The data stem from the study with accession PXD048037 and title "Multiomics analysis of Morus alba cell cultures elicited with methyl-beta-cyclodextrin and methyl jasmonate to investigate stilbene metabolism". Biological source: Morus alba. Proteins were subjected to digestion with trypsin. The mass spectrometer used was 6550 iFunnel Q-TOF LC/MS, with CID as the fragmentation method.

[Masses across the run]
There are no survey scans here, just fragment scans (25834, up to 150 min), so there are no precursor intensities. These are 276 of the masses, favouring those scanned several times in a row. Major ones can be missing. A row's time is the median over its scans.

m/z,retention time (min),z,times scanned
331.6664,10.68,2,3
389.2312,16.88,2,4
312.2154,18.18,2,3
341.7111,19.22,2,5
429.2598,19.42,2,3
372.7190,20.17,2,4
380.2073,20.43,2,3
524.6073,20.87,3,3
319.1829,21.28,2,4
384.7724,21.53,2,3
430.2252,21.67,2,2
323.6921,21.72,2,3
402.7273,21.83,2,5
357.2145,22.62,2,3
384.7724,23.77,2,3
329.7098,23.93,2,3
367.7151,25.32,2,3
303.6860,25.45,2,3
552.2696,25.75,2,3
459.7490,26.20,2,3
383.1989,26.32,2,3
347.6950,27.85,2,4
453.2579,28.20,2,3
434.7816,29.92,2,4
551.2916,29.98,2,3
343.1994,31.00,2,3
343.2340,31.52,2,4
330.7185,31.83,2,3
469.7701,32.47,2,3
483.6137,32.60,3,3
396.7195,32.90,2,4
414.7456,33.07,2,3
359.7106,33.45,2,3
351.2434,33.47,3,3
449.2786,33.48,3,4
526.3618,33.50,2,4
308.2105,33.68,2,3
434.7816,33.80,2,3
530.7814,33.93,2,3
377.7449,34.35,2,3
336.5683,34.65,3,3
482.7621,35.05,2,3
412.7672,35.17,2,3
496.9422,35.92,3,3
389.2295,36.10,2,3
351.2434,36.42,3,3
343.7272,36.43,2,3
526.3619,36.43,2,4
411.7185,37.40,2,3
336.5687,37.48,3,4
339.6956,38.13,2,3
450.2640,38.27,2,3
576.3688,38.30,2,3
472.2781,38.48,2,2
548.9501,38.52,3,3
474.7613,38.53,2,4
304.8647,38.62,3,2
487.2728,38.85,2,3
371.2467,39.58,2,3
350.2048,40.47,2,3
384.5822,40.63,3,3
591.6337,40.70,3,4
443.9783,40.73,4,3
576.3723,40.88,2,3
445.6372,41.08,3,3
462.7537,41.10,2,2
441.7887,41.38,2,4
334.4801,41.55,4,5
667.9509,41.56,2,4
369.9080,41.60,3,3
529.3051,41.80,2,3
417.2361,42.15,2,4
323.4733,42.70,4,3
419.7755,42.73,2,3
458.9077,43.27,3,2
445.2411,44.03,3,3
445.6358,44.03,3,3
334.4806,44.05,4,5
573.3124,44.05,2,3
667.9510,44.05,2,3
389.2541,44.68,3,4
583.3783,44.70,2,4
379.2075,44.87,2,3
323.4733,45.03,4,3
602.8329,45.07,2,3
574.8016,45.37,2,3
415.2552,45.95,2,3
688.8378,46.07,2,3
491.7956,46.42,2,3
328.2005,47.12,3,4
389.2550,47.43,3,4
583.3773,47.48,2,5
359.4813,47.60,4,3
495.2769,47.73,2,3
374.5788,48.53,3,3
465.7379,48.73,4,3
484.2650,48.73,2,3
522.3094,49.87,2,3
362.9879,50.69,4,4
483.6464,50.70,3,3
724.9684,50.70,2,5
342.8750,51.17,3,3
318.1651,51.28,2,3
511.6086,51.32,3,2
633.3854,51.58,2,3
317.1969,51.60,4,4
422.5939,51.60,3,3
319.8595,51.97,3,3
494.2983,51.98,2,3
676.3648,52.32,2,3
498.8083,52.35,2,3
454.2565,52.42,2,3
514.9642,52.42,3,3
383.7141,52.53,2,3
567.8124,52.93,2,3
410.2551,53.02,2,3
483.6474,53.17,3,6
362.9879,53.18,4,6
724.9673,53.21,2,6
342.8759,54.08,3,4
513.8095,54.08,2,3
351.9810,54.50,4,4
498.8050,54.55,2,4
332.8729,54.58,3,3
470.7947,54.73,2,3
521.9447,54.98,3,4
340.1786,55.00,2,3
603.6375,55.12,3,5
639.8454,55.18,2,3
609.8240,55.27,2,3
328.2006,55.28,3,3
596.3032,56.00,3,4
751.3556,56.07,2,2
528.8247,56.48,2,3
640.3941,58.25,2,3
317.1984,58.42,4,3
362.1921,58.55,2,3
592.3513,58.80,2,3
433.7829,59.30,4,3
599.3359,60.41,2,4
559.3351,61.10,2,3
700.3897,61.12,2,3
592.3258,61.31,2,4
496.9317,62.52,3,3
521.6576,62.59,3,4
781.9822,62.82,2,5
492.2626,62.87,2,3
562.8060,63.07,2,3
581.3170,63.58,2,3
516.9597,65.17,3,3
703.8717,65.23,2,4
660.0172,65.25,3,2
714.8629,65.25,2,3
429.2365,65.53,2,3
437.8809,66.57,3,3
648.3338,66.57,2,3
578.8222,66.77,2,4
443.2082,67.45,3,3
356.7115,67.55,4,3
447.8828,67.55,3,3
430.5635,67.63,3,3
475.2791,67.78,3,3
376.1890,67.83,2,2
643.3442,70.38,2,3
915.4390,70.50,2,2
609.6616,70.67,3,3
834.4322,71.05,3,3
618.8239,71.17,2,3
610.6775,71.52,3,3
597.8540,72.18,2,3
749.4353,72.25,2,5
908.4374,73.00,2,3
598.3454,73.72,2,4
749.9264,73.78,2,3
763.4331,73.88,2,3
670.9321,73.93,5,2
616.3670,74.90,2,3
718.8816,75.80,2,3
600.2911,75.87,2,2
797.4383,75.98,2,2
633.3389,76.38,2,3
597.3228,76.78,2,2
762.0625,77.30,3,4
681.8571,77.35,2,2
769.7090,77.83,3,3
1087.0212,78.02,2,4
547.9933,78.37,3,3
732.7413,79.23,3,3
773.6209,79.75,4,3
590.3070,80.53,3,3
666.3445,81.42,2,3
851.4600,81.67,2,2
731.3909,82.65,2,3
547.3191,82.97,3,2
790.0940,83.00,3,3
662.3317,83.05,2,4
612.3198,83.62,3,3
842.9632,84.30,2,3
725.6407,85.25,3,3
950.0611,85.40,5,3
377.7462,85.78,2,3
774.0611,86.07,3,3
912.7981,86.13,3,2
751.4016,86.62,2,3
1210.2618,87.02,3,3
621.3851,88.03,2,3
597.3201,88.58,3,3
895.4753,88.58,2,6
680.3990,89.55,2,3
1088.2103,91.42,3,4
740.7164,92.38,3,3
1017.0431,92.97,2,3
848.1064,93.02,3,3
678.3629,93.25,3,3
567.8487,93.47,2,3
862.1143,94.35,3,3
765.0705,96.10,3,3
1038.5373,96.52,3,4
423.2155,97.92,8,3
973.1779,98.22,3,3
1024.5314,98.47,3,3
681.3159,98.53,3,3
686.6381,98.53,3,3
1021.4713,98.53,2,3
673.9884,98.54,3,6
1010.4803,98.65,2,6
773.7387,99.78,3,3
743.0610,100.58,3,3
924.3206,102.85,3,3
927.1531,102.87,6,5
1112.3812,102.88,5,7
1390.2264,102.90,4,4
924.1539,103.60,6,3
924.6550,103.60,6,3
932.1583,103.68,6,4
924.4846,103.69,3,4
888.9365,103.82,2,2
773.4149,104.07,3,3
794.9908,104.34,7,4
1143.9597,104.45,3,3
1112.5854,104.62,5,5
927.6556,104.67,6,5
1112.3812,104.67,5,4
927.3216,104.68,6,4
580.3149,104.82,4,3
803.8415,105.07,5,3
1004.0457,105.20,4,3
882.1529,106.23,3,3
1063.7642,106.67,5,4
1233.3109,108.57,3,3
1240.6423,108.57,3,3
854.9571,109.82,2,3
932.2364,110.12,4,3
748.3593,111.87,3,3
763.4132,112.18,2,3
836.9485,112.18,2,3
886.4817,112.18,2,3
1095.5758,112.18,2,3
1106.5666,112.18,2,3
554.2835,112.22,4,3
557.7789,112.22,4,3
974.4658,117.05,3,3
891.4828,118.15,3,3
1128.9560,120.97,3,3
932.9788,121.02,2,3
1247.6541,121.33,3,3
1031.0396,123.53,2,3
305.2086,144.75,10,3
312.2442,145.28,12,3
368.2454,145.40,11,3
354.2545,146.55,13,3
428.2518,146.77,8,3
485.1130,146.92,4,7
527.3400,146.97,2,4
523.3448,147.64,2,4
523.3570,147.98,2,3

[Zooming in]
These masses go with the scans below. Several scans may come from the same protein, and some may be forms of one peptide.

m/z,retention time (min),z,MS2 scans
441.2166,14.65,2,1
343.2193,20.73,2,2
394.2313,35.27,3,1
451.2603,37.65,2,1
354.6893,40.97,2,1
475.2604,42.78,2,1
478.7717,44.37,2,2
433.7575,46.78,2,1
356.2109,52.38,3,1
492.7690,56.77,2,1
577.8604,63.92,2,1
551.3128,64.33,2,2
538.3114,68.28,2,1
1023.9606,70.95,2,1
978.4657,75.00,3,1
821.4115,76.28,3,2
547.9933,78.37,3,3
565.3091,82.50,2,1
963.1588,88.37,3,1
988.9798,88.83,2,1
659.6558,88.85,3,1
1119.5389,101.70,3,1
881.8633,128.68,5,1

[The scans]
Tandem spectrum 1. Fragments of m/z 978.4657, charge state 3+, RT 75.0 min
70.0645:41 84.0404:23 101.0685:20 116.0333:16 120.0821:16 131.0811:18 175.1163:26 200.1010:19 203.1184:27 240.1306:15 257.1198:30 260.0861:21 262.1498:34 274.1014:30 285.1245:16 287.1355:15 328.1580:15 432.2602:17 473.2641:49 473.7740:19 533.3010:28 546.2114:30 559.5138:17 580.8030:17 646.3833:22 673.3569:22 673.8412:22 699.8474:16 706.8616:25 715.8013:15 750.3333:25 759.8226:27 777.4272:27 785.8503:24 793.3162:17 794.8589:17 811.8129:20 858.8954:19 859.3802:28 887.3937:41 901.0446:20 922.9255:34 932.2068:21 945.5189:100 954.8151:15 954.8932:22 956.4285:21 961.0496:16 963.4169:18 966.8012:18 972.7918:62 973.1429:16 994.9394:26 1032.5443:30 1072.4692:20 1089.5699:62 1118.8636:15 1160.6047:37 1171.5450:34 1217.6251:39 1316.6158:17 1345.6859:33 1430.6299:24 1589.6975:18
Leading candidate: unidentified

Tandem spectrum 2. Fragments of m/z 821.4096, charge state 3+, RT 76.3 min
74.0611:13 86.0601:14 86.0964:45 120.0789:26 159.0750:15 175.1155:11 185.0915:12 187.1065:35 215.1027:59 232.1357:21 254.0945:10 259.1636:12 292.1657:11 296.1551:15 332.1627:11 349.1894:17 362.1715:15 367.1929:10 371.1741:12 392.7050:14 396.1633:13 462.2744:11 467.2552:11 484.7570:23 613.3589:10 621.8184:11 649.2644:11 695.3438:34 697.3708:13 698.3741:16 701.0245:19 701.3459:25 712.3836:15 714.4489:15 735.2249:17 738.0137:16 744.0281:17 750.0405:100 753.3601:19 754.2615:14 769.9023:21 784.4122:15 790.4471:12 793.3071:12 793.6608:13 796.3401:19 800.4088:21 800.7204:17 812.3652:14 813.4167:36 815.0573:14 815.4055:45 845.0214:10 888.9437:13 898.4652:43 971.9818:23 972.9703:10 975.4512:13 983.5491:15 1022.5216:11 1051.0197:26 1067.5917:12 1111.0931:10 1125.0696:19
Leading candidate: DVFGTM[Oxidation]GLSDQDIVALSGGHTLGR (99%)
Ions assigned: 750.0405 [y22+++], 215.1027 [b2], 815.4055 [precursor-H2O+++], 86.0964 [L/I immonium], 898.4652 [y18++], 813.4167 [y16++], 187.1065 [a2], 1051.0197 [y21++], 120.0789 [F immonium], 971.9818 [y19++], 769.9023 [y15++], 349.1894 [y7++], 159.0750 [int. GT], 712.3836 [y14++], 362.1715 [b3], 784.4122 [y8], 392.7050 [y8++], 74.0611 [T immonium], 697.3708 [y7], 1067.5917 [y11], 292.1657 [y5++], 1022.5216 [y20++], 175.1155 [y1], 649.2644 [b6-H2O]

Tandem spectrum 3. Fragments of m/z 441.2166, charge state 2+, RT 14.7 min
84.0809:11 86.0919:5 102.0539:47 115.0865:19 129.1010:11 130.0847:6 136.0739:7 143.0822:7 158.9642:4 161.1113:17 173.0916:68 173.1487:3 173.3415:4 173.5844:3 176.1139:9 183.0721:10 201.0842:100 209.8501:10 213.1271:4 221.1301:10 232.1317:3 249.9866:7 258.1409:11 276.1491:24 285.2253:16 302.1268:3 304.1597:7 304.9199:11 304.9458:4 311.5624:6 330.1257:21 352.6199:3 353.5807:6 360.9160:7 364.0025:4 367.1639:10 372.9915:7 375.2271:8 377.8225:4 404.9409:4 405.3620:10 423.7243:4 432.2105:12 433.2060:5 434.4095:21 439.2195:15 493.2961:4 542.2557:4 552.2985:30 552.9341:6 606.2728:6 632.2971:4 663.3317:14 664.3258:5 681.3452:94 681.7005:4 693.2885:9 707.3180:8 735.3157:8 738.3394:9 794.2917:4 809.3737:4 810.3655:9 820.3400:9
Leading candidate: AEEIYEK (95%)
Ions assigned: 201.0842 [b2], 681.3452 [y5], 173.0916 [a2], 102.0539 [E immonium], 552.2985 [y4], 276.1491 [y2], 330.1257 [b3], 439.2195 [y3], 663.3317 [y5-H2O], 432.2105 [precursor-H2O++], 129.1010 [y1-H2O], 258.1409 [y2-H2O], 84.0809 [K-NH3 immonium], 183.0721 [b2-H2O], 735.3157 [b6], 707.3180 [a6], 136.0739 [Y immonium], 606.2728 [b5], 130.0847 [y1-NH3], 664.3258 [y5-NH3], 302.1268 [a3]

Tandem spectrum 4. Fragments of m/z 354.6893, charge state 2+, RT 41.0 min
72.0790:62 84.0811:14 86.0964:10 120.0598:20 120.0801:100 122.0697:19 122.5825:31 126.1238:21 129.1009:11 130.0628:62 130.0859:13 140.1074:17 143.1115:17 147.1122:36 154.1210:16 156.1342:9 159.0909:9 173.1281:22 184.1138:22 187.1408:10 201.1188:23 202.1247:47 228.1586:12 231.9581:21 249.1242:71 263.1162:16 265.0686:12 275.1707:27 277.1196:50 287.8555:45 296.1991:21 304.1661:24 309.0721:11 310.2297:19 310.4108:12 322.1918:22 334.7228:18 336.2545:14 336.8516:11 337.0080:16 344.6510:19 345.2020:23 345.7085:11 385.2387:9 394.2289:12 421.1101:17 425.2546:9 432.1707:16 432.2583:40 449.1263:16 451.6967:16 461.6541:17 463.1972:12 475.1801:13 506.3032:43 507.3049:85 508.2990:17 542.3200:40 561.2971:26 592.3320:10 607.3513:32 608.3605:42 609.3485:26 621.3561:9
Leading candidate: not identified

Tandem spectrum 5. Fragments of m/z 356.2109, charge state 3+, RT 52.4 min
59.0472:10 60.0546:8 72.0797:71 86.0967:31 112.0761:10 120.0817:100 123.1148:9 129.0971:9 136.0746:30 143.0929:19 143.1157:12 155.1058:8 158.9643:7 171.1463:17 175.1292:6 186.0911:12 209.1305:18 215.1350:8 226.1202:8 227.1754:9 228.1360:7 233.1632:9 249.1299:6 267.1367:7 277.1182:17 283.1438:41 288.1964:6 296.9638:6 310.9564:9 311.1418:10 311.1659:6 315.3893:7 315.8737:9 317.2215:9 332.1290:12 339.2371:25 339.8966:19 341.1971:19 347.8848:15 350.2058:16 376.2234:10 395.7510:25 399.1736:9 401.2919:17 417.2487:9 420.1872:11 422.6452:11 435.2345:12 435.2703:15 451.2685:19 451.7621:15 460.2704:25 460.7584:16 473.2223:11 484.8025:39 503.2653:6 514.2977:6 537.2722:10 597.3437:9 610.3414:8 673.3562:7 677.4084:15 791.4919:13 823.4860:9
Leading candidate: FELFINKR (90%)
Ions assigned: 120.0817 [F immonium], 86.0967 [L/I immonium], 460.2704 [y7++], 395.7510 [y6++], 451.2685 [y7-H2O++], 209.1305 [y3++], 277.1182 [b2], 350.2058 [precursor-H2O+++], 451.7621 [y7-NH3++], 677.4084 [y5], 537.2722 [b4], 417.2487 [y3]

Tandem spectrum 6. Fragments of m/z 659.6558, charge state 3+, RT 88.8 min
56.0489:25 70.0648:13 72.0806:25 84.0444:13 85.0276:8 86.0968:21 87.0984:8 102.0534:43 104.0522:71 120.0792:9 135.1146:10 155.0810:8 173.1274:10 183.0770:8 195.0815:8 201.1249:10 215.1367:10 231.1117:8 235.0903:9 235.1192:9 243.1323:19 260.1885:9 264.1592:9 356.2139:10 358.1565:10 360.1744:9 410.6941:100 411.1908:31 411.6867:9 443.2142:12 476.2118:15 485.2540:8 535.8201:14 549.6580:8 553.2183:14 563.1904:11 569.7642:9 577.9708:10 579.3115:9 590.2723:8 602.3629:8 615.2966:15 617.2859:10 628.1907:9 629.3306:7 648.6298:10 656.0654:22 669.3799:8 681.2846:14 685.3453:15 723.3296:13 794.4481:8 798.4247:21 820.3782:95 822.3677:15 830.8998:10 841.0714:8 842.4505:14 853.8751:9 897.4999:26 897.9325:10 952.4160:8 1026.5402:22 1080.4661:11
Leading candidate: LEIELAEVEMPGLMSC[Carbamidomethyl]R (99%)
Ions assigned: 410.6941 [y7++], 820.3782 [y7], 104.0522 [M immonium], 102.0534 [E immonium], 897.4999 [b8], 72.0806 [V immonium], 1026.5402 [b9], 86.0968 [L/I immonium], 798.4247 [b7], 243.1323 [b2], 476.2118 [y8++], 553.2183 [y4], 723.3296 [y6], 70.0648 [P immonium], 84.0444 [E-H2O immonium], 443.2142 [int. ELAE], 1080.4661 [y9], 356.2139 [b3], 215.1367 [a2], 155.0810 [int. PG], 485.2540 [b4], 590.2723 [y10++], 669.3799 [b6]

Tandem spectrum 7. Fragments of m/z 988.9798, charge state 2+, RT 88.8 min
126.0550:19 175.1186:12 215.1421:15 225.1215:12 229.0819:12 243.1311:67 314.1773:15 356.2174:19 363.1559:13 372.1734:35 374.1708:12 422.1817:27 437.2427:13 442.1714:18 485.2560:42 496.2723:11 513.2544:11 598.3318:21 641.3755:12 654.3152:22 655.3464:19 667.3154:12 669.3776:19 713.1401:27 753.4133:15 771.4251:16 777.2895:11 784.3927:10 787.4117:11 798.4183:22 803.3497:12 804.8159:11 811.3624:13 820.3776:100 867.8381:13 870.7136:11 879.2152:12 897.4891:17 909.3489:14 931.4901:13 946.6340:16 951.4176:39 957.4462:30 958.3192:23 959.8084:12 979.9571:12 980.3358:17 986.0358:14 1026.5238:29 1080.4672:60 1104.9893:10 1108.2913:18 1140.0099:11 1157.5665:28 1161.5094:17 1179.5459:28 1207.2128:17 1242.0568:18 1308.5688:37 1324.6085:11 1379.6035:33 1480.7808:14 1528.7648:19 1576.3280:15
Same neutral mass as scan 6, at another charge and at about the same time. Recurring here: that scan's b3, b4, b6, b7, b8, b9, y7 and y9.
Leading candidate: LEIELAEVEMPGLMSC[Carbamidomethyl]R (99%)
Ions assigned: 820.3776 [y7], 243.1311 [b2], 1080.4672 [y9], 485.2560 [b4], 951.4176 [y8], 1308.5688 [y11], 372.1734 [int. EIE], 1379.6035 [y12], 1026.5238 [b9], 1157.5665 [b10], 1179.5459 [y10], 422.1817 [y3], 798.4183 [b7], 356.2174 [b3], 669.3776 [b6], 897.4891 [b8], 1161.5094 [y10-H2O], 215.1421 [a2], 811.3624 [y14++], 175.1186 [y1], 803.3497 [y7-NH3], 979.9571 [precursor-H2O++], 225.1215 [b2-H2O]

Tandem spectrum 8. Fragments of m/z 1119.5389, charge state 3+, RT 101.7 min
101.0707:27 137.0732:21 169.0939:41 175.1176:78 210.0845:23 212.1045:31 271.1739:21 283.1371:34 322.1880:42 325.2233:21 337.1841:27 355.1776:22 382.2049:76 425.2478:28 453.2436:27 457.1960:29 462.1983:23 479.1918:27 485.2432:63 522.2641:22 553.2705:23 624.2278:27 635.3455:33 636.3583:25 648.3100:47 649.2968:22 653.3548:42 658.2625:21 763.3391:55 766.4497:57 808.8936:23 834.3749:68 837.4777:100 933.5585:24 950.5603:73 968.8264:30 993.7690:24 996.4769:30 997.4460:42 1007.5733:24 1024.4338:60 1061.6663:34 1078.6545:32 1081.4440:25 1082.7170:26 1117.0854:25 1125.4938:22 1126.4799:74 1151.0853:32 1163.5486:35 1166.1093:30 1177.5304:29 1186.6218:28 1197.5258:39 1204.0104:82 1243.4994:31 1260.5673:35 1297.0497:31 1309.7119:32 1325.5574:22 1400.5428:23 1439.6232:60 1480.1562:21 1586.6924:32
Leading candidate: AGPGVASILAIGTSNPSNYFNQAEYADYYFR (75%) or something else (25%)
Ions assigned: 837.4777 [b10], 1204.0104 [y20++], 175.1176 [y1], 382.2049 [b5], 1126.4799 [y8], 950.5603 [b11], 834.3749 [y6], 485.2432 [y3], 1024.4338 [y16++], 1439.6232 [y11], 766.4497 [b9], 763.3391 [y5], 648.3100 [y4], 653.3548 [b8], 997.4460 [y7], 322.1880 [y2], 1197.5258 [y9], 1260.5673 [y21++], 283.1371 [b4], 635.3455 [b8-H2O], 1309.7119 [b15], 1586.6924 [y12], 425.2478 [a6], 453.2436 [b6], 101.0707 [a2], 1007.5733 [b12], 462.1983 [int. PSNY], 522.2641 [b7-H2O], 1325.5574 [y10]

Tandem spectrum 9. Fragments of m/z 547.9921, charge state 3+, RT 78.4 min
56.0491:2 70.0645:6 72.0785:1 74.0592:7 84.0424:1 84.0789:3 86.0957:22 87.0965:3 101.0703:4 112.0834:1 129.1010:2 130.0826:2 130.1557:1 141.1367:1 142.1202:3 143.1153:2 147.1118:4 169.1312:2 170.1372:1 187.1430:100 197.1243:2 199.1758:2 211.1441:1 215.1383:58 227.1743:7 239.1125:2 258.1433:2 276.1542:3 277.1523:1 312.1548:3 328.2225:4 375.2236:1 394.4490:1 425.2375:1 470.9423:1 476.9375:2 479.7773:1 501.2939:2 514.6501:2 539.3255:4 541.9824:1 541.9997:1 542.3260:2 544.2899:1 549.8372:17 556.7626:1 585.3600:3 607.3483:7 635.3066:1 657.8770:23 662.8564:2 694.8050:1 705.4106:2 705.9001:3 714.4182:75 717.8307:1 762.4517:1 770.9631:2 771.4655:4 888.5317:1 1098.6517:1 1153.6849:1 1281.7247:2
Leading candidate: TLLTDPIFRPLVEK (99%)
Ions assigned: 187.1430 [a2], 714.4182 [y12++], 215.1383 [b2], 657.8770 [y11++], 86.0957 [L/I immonium], 549.8372 [y9++], 74.0592 [y1++], 227.1743 [int. LL], 607.3483 [y10++], 70.0645 [P immonium], 147.1118 [y1], 328.2225 [b3], 771.4655 [y13++ iso1], 276.1542 [y2], 705.9001 [y12-NH3++], 585.3600 [y5], 258.1433 [y2-H2O], 770.9631 [y13++], 705.4106 [y12-H2O++], 129.1010 [y1-H2O], 762.4517 [y13-NH3++], 1098.6517 [y9], 541.9824 [precursor-H2O+++], 888.5317 [y7], 72.0785 [V immonium], 375.2236 [y3], 544.2899 [b5], 211.1441 [int. PI]

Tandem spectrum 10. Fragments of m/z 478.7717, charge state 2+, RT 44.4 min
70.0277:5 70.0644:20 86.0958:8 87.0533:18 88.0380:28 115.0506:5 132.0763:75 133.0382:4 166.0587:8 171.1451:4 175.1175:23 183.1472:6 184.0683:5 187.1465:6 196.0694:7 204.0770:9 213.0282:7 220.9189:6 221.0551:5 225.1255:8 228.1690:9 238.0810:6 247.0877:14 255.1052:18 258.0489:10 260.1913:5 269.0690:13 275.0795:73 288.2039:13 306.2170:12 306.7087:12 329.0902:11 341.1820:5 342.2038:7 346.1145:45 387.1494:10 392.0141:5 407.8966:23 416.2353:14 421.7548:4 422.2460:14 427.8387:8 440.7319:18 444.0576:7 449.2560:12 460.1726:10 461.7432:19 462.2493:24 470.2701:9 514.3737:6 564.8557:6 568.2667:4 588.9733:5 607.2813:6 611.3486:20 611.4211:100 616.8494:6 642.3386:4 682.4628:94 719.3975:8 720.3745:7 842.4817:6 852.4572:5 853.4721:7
Leading candidate: NC[Carbamidomethyl]APLILR (99%)
Ions assigned: 611.4211 [y5], 682.4628 [y6], 275.0795 [b2], 346.1145 [b3], 175.1175 [y1], 70.0644 [P immonium], 247.0877 [a2], 288.2039 [y2], 306.2170 [y5++], 329.0902 [b3-NH3], 86.0958 [L/I immonium], 514.3737 [y4], 842.4817 [y7], 421.7548 [y7++]

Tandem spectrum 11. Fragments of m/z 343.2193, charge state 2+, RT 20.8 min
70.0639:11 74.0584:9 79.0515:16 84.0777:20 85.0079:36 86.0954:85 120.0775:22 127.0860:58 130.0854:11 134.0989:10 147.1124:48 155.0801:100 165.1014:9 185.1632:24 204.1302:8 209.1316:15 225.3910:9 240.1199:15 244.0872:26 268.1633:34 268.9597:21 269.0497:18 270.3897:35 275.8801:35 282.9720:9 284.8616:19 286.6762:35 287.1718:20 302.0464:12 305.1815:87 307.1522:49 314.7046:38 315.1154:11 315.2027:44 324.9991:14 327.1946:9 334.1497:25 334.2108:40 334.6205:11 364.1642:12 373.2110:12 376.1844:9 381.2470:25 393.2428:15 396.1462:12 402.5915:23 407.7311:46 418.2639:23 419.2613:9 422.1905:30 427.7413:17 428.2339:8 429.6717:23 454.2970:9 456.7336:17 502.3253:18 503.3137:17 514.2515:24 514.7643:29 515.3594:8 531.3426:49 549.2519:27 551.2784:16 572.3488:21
Leading candidate: GPLLTGK (90%)
Ions assigned: 155.0801 [b2], 305.1815 [y3], 86.0954 [L/I immonium], 127.0860 [a2], 531.3426 [y5], 147.1124 [y1], 334.2108 [precursor-H2O++], 314.7046 [y6++], 268.1633 [b3], 381.2470 [b4], 418.2639 [y4], 287.1718 [y3-H2O], 130.0854 [y1-NH3], 70.0639 [P immonium], 74.0584 [T immonium], 204.1302 [y2]

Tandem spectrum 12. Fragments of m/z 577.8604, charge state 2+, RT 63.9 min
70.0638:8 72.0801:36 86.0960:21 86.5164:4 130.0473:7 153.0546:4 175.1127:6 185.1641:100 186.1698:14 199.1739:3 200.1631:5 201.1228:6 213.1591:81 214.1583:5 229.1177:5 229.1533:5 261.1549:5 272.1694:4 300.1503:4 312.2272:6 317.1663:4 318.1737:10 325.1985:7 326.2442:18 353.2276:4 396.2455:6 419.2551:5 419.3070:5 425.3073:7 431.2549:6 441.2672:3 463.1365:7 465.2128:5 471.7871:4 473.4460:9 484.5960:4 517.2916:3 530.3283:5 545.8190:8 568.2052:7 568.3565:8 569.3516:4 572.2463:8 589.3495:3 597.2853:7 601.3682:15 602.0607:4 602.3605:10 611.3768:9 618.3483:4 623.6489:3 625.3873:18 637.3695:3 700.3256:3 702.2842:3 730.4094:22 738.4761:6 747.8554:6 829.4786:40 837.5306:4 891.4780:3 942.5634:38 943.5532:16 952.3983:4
Leading candidate: VIIVEAVIGNK (99%)
Ions assigned: 185.1641 [a2], 213.1591 [b2], 829.4786 [y8], 942.5634 [y9], 72.0801 [V immonium], 730.4094 [y7], 86.0960 [L/I immonium], 326.2442 [b3], 625.3873 [b6], 601.3682 [y6], 186.1698 [a2 iso1], 318.1737 [y3], 425.3073 [b4], 201.1228 [int. VE-CO], 431.2549 [y4], 261.1549 [y2], 530.3283 [y5], 229.1177 [int. VE], 471.7871 [y9++], 569.3516 [precursor-NH3++], 837.5306 [b8]

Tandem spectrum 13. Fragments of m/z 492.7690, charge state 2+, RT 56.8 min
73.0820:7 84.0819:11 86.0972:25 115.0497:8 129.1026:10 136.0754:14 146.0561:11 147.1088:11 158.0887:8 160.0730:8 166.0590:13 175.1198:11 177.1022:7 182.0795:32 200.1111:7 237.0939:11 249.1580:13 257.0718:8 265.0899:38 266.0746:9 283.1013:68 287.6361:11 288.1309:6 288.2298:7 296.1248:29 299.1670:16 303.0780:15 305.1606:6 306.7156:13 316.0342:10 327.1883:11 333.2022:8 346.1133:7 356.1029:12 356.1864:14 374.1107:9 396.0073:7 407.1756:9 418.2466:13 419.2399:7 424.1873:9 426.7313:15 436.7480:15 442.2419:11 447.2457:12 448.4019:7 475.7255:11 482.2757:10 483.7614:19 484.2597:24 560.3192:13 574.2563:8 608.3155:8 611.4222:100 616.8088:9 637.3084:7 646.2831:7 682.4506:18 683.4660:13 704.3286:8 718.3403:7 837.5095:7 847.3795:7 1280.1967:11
Leading candidate: no peptide assigned

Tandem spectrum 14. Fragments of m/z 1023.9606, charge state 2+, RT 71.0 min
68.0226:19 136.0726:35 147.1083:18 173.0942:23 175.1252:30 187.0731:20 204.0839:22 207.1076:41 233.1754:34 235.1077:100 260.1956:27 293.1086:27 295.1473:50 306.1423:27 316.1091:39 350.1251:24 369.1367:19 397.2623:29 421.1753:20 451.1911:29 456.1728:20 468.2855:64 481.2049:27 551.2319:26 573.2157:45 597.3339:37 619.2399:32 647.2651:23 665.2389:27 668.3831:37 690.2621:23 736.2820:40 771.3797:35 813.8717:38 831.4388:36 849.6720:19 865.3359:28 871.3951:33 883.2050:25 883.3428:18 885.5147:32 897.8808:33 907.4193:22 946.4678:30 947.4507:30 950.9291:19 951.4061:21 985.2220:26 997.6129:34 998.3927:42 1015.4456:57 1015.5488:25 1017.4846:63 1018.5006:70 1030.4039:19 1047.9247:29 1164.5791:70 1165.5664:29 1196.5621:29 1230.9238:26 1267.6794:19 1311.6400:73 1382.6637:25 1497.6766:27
Leading candidate: YAADEDAFFADYAEAHLK (99%)
Ions assigned: 235.1077 [b2], 1311.6400 [y11], 1164.5791 [y10], 468.2855 [y4], 1017.4846 [y9], 1015.4456 [precursor-NH3++], 736.2820 [b7], 813.8717 [y14++], 597.3339 [y5], 668.3831 [y6], 831.4388 [y7], 871.3951 [y15++], 946.4678 [y8], 397.2623 [y3], 865.3359 [b8-H2O], 665.2389 [b6], 481.2049 [int. DAFF], 1497.6766 [y13], 260.1956 [y2], 306.1423 [b3], 1382.6637 [y12], 421.1753 [b4], 1030.4039 [b9], 883.3428 [b8]

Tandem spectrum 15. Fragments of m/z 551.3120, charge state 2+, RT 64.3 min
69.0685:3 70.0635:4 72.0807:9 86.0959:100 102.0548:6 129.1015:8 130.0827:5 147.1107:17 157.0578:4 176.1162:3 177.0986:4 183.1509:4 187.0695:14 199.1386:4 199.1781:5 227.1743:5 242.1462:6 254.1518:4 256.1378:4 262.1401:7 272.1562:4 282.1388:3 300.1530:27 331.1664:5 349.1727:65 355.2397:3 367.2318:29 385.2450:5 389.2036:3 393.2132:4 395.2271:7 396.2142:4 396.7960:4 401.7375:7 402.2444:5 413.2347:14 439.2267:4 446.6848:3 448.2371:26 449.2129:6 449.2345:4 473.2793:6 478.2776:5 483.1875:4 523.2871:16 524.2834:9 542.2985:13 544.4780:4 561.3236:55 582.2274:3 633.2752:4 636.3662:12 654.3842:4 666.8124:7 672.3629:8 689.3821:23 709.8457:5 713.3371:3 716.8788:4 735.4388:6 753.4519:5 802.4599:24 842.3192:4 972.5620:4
Leading candidate: EGLLQLVSDK (99%)
Ions assigned: 86.0959 [L/I immonium], 349.1727 [y3], 561.3236 [y5], 300.1530 [b3], 448.2371 [y4], 802.4599 [y7], 689.3821 [y6], 147.1107 [y1], 523.2871 [b5-H2O], 187.0695 [b2], 413.2347 [b4], 542.2985 [precursor-H2O++], 636.3662 [b6-H2O], 72.0807 [V immonium], 672.3629 [y6-NH3], 129.1015 [y1-H2O], 395.2271 [b4-H2O], 401.7375 [y7++], 262.1401 [y2], 735.4388 [b7-H2O], 102.0548 [a1], 227.1743 [int. LL], 753.4519 [b7], 385.2450 [a4], 199.1781 [int. LL-CO], 478.2776 [y9-NH3++], 331.1664 [y3-H2O], 972.5620 [y9], 654.3842 [b6], 272.1562 [a3]

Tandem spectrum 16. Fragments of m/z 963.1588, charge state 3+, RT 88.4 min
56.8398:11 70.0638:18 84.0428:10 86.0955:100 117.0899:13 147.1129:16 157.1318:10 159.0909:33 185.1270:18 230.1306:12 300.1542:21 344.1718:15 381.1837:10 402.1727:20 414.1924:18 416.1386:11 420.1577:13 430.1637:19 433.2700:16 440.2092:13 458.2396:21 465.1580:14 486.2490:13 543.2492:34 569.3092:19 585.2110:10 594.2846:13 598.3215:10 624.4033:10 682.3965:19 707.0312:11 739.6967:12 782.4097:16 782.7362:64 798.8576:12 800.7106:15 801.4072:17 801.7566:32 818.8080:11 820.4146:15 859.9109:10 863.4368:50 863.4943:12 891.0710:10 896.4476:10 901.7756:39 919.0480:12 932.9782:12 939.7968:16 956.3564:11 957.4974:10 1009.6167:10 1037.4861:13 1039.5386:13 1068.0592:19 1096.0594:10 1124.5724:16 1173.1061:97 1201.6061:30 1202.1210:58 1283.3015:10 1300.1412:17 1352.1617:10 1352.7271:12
Leading candidate: ALDWGPGGGPDLIVDDGGDATLLIHEGVK (90%)
Ions assigned: 86.0955 [L/I immonium], 1173.1061 [y24++], 863.4368 [y26+++], 901.7756 [y27+++], 543.2492 [b5], 159.0909 [W immonium], 1201.6061 [y25++], 300.1542 [b3], 569.3092 [y5], 682.3965 [y6], 70.0638 [P immonium], 185.1270 [b2], 1124.5724 [y23++], 147.1129 [y1], 157.1318 [a2], 1352.1617 [y27++], 84.0428 [E-H2O immonium], 1096.0594 [y22++], 957.4974 [precursor-NH3+++], 1009.6167 [y9]

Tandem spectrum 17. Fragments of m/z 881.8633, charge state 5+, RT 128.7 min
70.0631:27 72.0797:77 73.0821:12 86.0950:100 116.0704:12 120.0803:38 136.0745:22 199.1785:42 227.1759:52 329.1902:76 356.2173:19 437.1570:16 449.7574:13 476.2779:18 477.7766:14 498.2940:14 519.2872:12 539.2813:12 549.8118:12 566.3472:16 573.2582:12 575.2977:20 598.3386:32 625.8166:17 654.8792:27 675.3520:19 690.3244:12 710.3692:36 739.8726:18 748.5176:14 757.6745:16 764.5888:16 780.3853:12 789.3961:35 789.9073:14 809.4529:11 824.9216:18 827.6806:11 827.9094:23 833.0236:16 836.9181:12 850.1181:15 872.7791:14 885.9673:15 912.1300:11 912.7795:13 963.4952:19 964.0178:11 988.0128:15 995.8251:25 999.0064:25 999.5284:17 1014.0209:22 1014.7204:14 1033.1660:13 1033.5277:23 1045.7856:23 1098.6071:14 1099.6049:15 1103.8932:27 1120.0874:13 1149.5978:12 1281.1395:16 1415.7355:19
Leading candidate: LLEPIKEQFPIISYADFYQLAGVVAVEVTGGPEVPFHPGR and a sodium ion in place of a proton (+21.982 Da), position not fixed by the fragments (40%) or something else (60%)
Ions assigned: 86.0950 [L/I immonium], 72.0797 [V immonium], 329.1902 [y3], 227.1759 [b2], 199.1785 [a2], 120.0803 [F immonium], 710.3692 [y6], 789.3961 [y15++], 598.3386 [b10++], 70.0631 [P immonium], 654.8792 [b11++], 1014.0209 [b17++], 136.0745 [Y immonium], 575.2977 [y11++], 675.3520 [y13++], 356.2173 [b3], 824.9216 [y16++], 739.8726 [y14++], 476.2779 [b8++], 625.8166 [y12++], 566.3472 [b5], 1099.6049 [y22-H2O++], 988.0128 [y20++], 1098.6071 [b9], 1033.1660 [y29+++], 549.8118 [b9++], 1149.5978 [y11], 73.0821 [V immonium iso1], 912.1300 [y26+++], 809.4529 [y7]

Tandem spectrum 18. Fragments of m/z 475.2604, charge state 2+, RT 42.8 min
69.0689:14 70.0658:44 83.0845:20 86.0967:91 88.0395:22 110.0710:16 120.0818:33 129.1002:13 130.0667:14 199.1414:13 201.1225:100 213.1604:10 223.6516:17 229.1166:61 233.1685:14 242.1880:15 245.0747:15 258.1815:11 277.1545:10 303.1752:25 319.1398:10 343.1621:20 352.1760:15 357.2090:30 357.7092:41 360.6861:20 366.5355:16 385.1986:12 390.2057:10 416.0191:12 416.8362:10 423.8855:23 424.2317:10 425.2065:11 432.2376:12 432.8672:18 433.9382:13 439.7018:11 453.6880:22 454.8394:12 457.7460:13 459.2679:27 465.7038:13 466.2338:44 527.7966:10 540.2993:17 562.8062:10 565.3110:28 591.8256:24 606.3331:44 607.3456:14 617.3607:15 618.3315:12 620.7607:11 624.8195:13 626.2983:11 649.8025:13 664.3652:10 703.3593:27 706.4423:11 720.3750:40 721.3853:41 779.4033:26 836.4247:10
Leading candidate: IGDVVSGFR (99%)
Ions assigned: 86.0967 [L/I immonium], 466.2338 [y4], 120.0818 [F immonium], 565.3110 [y5], 779.4033 [y7], 88.0395 [D immonium], 664.3652 [y6], 390.2057 [y7++], 836.4247 [y8]

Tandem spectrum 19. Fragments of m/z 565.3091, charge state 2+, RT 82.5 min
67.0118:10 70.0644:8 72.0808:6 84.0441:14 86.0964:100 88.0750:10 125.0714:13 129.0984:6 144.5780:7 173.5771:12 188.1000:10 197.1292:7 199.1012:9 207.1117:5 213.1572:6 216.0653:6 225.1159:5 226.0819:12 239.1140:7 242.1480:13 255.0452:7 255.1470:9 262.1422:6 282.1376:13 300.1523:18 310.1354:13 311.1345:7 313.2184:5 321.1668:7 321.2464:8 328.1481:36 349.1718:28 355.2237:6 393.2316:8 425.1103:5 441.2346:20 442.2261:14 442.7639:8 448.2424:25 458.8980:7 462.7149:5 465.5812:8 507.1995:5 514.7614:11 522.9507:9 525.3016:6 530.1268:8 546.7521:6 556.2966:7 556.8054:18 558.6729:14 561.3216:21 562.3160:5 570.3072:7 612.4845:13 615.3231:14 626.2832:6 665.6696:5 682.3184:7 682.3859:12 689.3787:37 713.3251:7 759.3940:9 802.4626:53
Against scan 15, this peptide measures about 27.99 Da heavier. The peaks in common include that scan's y2, y3, y4, y5, y6 and y7. Shifted by that mass: that scan's b3 to 328.1481, b4 to 441.2346, b6 to 682.3859.
Leading candidate: [Formyl]-EGLLQLVSDK (85%) or something else (15%)
Ions assigned: 86.0964 [L/I immonium], 802.4626 [y7], 689.3787 [y6], 328.1481 [b3], 349.1718 [y3], 448.2424 [y4], 561.3216 [y5], 441.2346 [b4], 300.1523 [a3], 556.8054 [precursor-NH3++], 84.0441 [E-H2O immonium], 310.1354 [b3-H2O], 242.1480 [int. LQ], 682.3859 [b6], 393.2316 [y7-NH3++], 556.2966 [precursor-H2O++], 72.0808 [V immonium], 262.1422 [y2]

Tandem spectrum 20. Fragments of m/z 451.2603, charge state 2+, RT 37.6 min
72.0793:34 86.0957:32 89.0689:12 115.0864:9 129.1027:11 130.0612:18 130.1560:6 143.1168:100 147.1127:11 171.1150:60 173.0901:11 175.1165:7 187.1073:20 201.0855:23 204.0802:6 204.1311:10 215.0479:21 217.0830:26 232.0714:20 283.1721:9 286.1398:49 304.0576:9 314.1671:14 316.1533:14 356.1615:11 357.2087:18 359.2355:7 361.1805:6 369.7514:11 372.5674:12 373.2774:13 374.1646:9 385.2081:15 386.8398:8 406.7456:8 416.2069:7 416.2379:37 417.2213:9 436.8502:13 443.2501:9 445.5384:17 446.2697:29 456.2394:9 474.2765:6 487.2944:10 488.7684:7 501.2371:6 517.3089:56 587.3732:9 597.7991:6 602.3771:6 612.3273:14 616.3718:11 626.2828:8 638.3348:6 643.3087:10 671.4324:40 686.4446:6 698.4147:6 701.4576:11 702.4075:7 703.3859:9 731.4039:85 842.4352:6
Leading candidate: AVDVASLAR (99%)
Ions assigned: 143.1168 [a2], 731.4039 [y7], 171.1150 [b2], 517.3089 [y5], 286.1398 [b3], 72.0793 [V immonium], 86.0957 [L/I immonium], 446.2697 [y4], 385.2081 [b4], 616.3718 [y6], 456.2394 [b5], 175.1165 [y1], 359.2355 [y3]

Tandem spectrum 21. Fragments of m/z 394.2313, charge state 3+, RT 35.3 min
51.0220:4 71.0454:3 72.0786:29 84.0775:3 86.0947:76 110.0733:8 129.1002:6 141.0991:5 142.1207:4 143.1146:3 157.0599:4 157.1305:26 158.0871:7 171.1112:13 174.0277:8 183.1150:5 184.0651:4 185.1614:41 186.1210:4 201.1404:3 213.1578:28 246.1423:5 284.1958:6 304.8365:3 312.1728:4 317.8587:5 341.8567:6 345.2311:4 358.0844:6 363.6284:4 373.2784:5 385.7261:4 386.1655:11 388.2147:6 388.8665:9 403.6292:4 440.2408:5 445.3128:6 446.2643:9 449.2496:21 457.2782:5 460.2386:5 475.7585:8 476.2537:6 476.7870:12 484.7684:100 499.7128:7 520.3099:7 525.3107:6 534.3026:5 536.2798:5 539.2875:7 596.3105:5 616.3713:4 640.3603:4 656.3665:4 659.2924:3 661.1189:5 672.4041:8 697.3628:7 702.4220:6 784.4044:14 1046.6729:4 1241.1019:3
Leading candidate: IVALSGGHTLGR (99%)
Ions assigned: 484.7684 [y10++], 86.0947 [L/I immonium], 185.1614 [a2], 72.0786 [V immonium], 213.1578 [b2], 449.2496 [y9++], 784.4044 [y8], 171.1112 [int. VA], 446.2643 [y4], 110.0733 [H immonium], 475.7585 [y10-H2O++], 697.3628 [y7], 476.2537 [y10-NH3++], 284.1958 [b3], 534.3026 [y11++], 440.2408 [y9-H2O++], 640.3603 [y6], 312.1728 [y6-NH3++], 345.2311 [y3]

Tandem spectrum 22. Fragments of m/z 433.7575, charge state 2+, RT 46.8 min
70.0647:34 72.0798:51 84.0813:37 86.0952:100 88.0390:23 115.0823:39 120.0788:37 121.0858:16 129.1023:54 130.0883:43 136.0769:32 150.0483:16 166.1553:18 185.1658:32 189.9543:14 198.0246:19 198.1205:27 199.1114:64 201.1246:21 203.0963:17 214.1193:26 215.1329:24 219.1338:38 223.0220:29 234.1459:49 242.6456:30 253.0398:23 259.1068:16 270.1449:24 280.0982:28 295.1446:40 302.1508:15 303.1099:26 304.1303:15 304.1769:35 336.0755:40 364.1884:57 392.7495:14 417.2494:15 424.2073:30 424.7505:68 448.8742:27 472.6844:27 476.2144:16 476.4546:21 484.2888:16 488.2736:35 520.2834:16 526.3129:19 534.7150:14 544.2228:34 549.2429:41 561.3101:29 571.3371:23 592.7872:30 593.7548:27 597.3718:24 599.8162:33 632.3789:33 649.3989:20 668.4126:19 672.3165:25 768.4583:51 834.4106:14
Leading candidate: [Formyl]-VAALHLSK (85%) or something else (15%)
Ions assigned: 86.0952 [L/I immonium], 424.7505 [precursor-H2O++], 199.1114 [b2], 129.1023 [y1-H2O], 72.0798 [V immonium], 234.1459 [y2], 130.0883 [y1-NH3], 84.0813 [K-NH3 immonium], 242.6456 [y4++], 597.3718 [y5], 270.1449 [b3], 668.4126 [y6], 520.2834 [b5], 484.2888 [y4]

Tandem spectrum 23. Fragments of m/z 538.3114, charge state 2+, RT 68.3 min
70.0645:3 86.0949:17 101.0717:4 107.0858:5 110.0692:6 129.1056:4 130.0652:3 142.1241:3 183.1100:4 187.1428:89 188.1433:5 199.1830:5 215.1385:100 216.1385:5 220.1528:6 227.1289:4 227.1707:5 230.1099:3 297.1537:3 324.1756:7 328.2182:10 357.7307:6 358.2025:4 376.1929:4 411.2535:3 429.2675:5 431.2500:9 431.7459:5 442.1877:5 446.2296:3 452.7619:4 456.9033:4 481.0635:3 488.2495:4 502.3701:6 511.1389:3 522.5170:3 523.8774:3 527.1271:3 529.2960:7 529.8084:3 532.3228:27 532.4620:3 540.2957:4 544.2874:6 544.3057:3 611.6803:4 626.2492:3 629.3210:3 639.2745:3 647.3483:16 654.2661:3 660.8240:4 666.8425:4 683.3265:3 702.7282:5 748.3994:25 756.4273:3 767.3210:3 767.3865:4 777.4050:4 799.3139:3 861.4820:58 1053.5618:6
Compared with scan 9, this peptide measures about 566.35 Da lighter. Recurring here: that scan's b2 and b3. Shifted by that mass, divided by the ion's charge: that scan's y10++ to 324.1756 (y5++ here), y12++ to 431.2500 (y7++ here).
Leading candidate: TLLTDPIFR (90%)
Ions assigned: 215.1385 [b2], 187.1428 [a2], 861.4820 [y7], 532.3228 [y4], 748.3994 [y6], 86.0949 [L/I immonium], 647.3483 [y5], 328.2182 [b3], 431.2500 [y7++], 324.1756 [y5++], 529.2960 [precursor-H2O++], 429.2675 [b4], 544.3057 [b5], 70.0645 [P immonium], 411.2535 [b4-H2O]

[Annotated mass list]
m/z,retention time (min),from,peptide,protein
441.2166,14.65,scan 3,AEEIYEK,Adenosylhomocysteinase (W9R5W4)
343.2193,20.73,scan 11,GPLLTGK,Protein EXORDIUM (W9RWH6)
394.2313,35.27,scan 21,IVALSGGHTLGR,APX
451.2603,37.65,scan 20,AVDVASLAR,Glycine-rich protein 2b (W9QN36)
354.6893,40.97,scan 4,unlabelled,-
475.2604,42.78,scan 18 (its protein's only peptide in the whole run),IGDVVSGFR,UVR domain-containing protein (W9QY16) (rests on one peptide)
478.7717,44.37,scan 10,NC[Carbamidomethyl]APLILR,APX
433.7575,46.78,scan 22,[Formyl]-VAALHLSK,Adenosylhomocysteinase (W9R5W4)
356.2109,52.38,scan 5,FELFINKR,Lysine--tRNA ligase (W9QVJ5)
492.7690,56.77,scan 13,unlabelled,-
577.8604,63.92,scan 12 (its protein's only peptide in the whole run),VIIVEAVIGNK,3'-hydroxy-N-methyl-(S)-coclaurine 4'-O-methyltransferase (W9RTM0) (rests on one peptide)
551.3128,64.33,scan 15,EGLLQLVSDK,APX
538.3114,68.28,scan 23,TLLTDPIFR,APX
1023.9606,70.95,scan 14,YAADEDAFFADYAEAHLK,APX
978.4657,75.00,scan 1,unlabelled,-
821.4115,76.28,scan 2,DVFGTM[Oxidation]GLSDQDIVALSGGHTLGR,APX
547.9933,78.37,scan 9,TLLTDPIFRPLVEK,APX
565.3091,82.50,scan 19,[Formyl]-EGLLQLVSDK,APX
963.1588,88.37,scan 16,ALDWGPGGGPDLIVDDGGDATLLIHEGVK,Adenosylhomocysteinase (W9R5W4)
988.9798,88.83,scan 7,LEIELAEVEMPGLMSC[Carbamidomethyl]R,Adenosylhomocysteinase (W9R5W4)
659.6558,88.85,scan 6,LEIELAEVEMPGLMSC[Carbamidomethyl]R,Adenosylhomocysteinase (W9R5W4)
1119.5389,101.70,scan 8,AGPGVASILAIGTSNPSNYFNQAEYADYYFR (uncertain),-
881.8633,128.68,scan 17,"LLEPIKEQFPIISYADFYQLAGVVAVEVTGGPEVPFHPGR plus a sodium ion in place of a proton (+21.982 Da), site not determined (only a guess)","APX, if the peptide is right"

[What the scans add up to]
- Scans 2, 9, 10, 14, 15, 19, 21 and 23: 7 peptides of L-ascorbate peroxidase (APX, A0A2P1EDR3, Morus alba). These scans cover residues 31-38, 143-166 and 199-240 of its 249 residues. Scan 17 may belong here too.
- Scans 3, 6, 7, 16 and 22: 4 peptides of Adenosylhomocysteinase (L484_026840, W9R5W4, Morus notabilis). These scans cover residues 27-43, 124-159 and 447-454 of its 485 residues.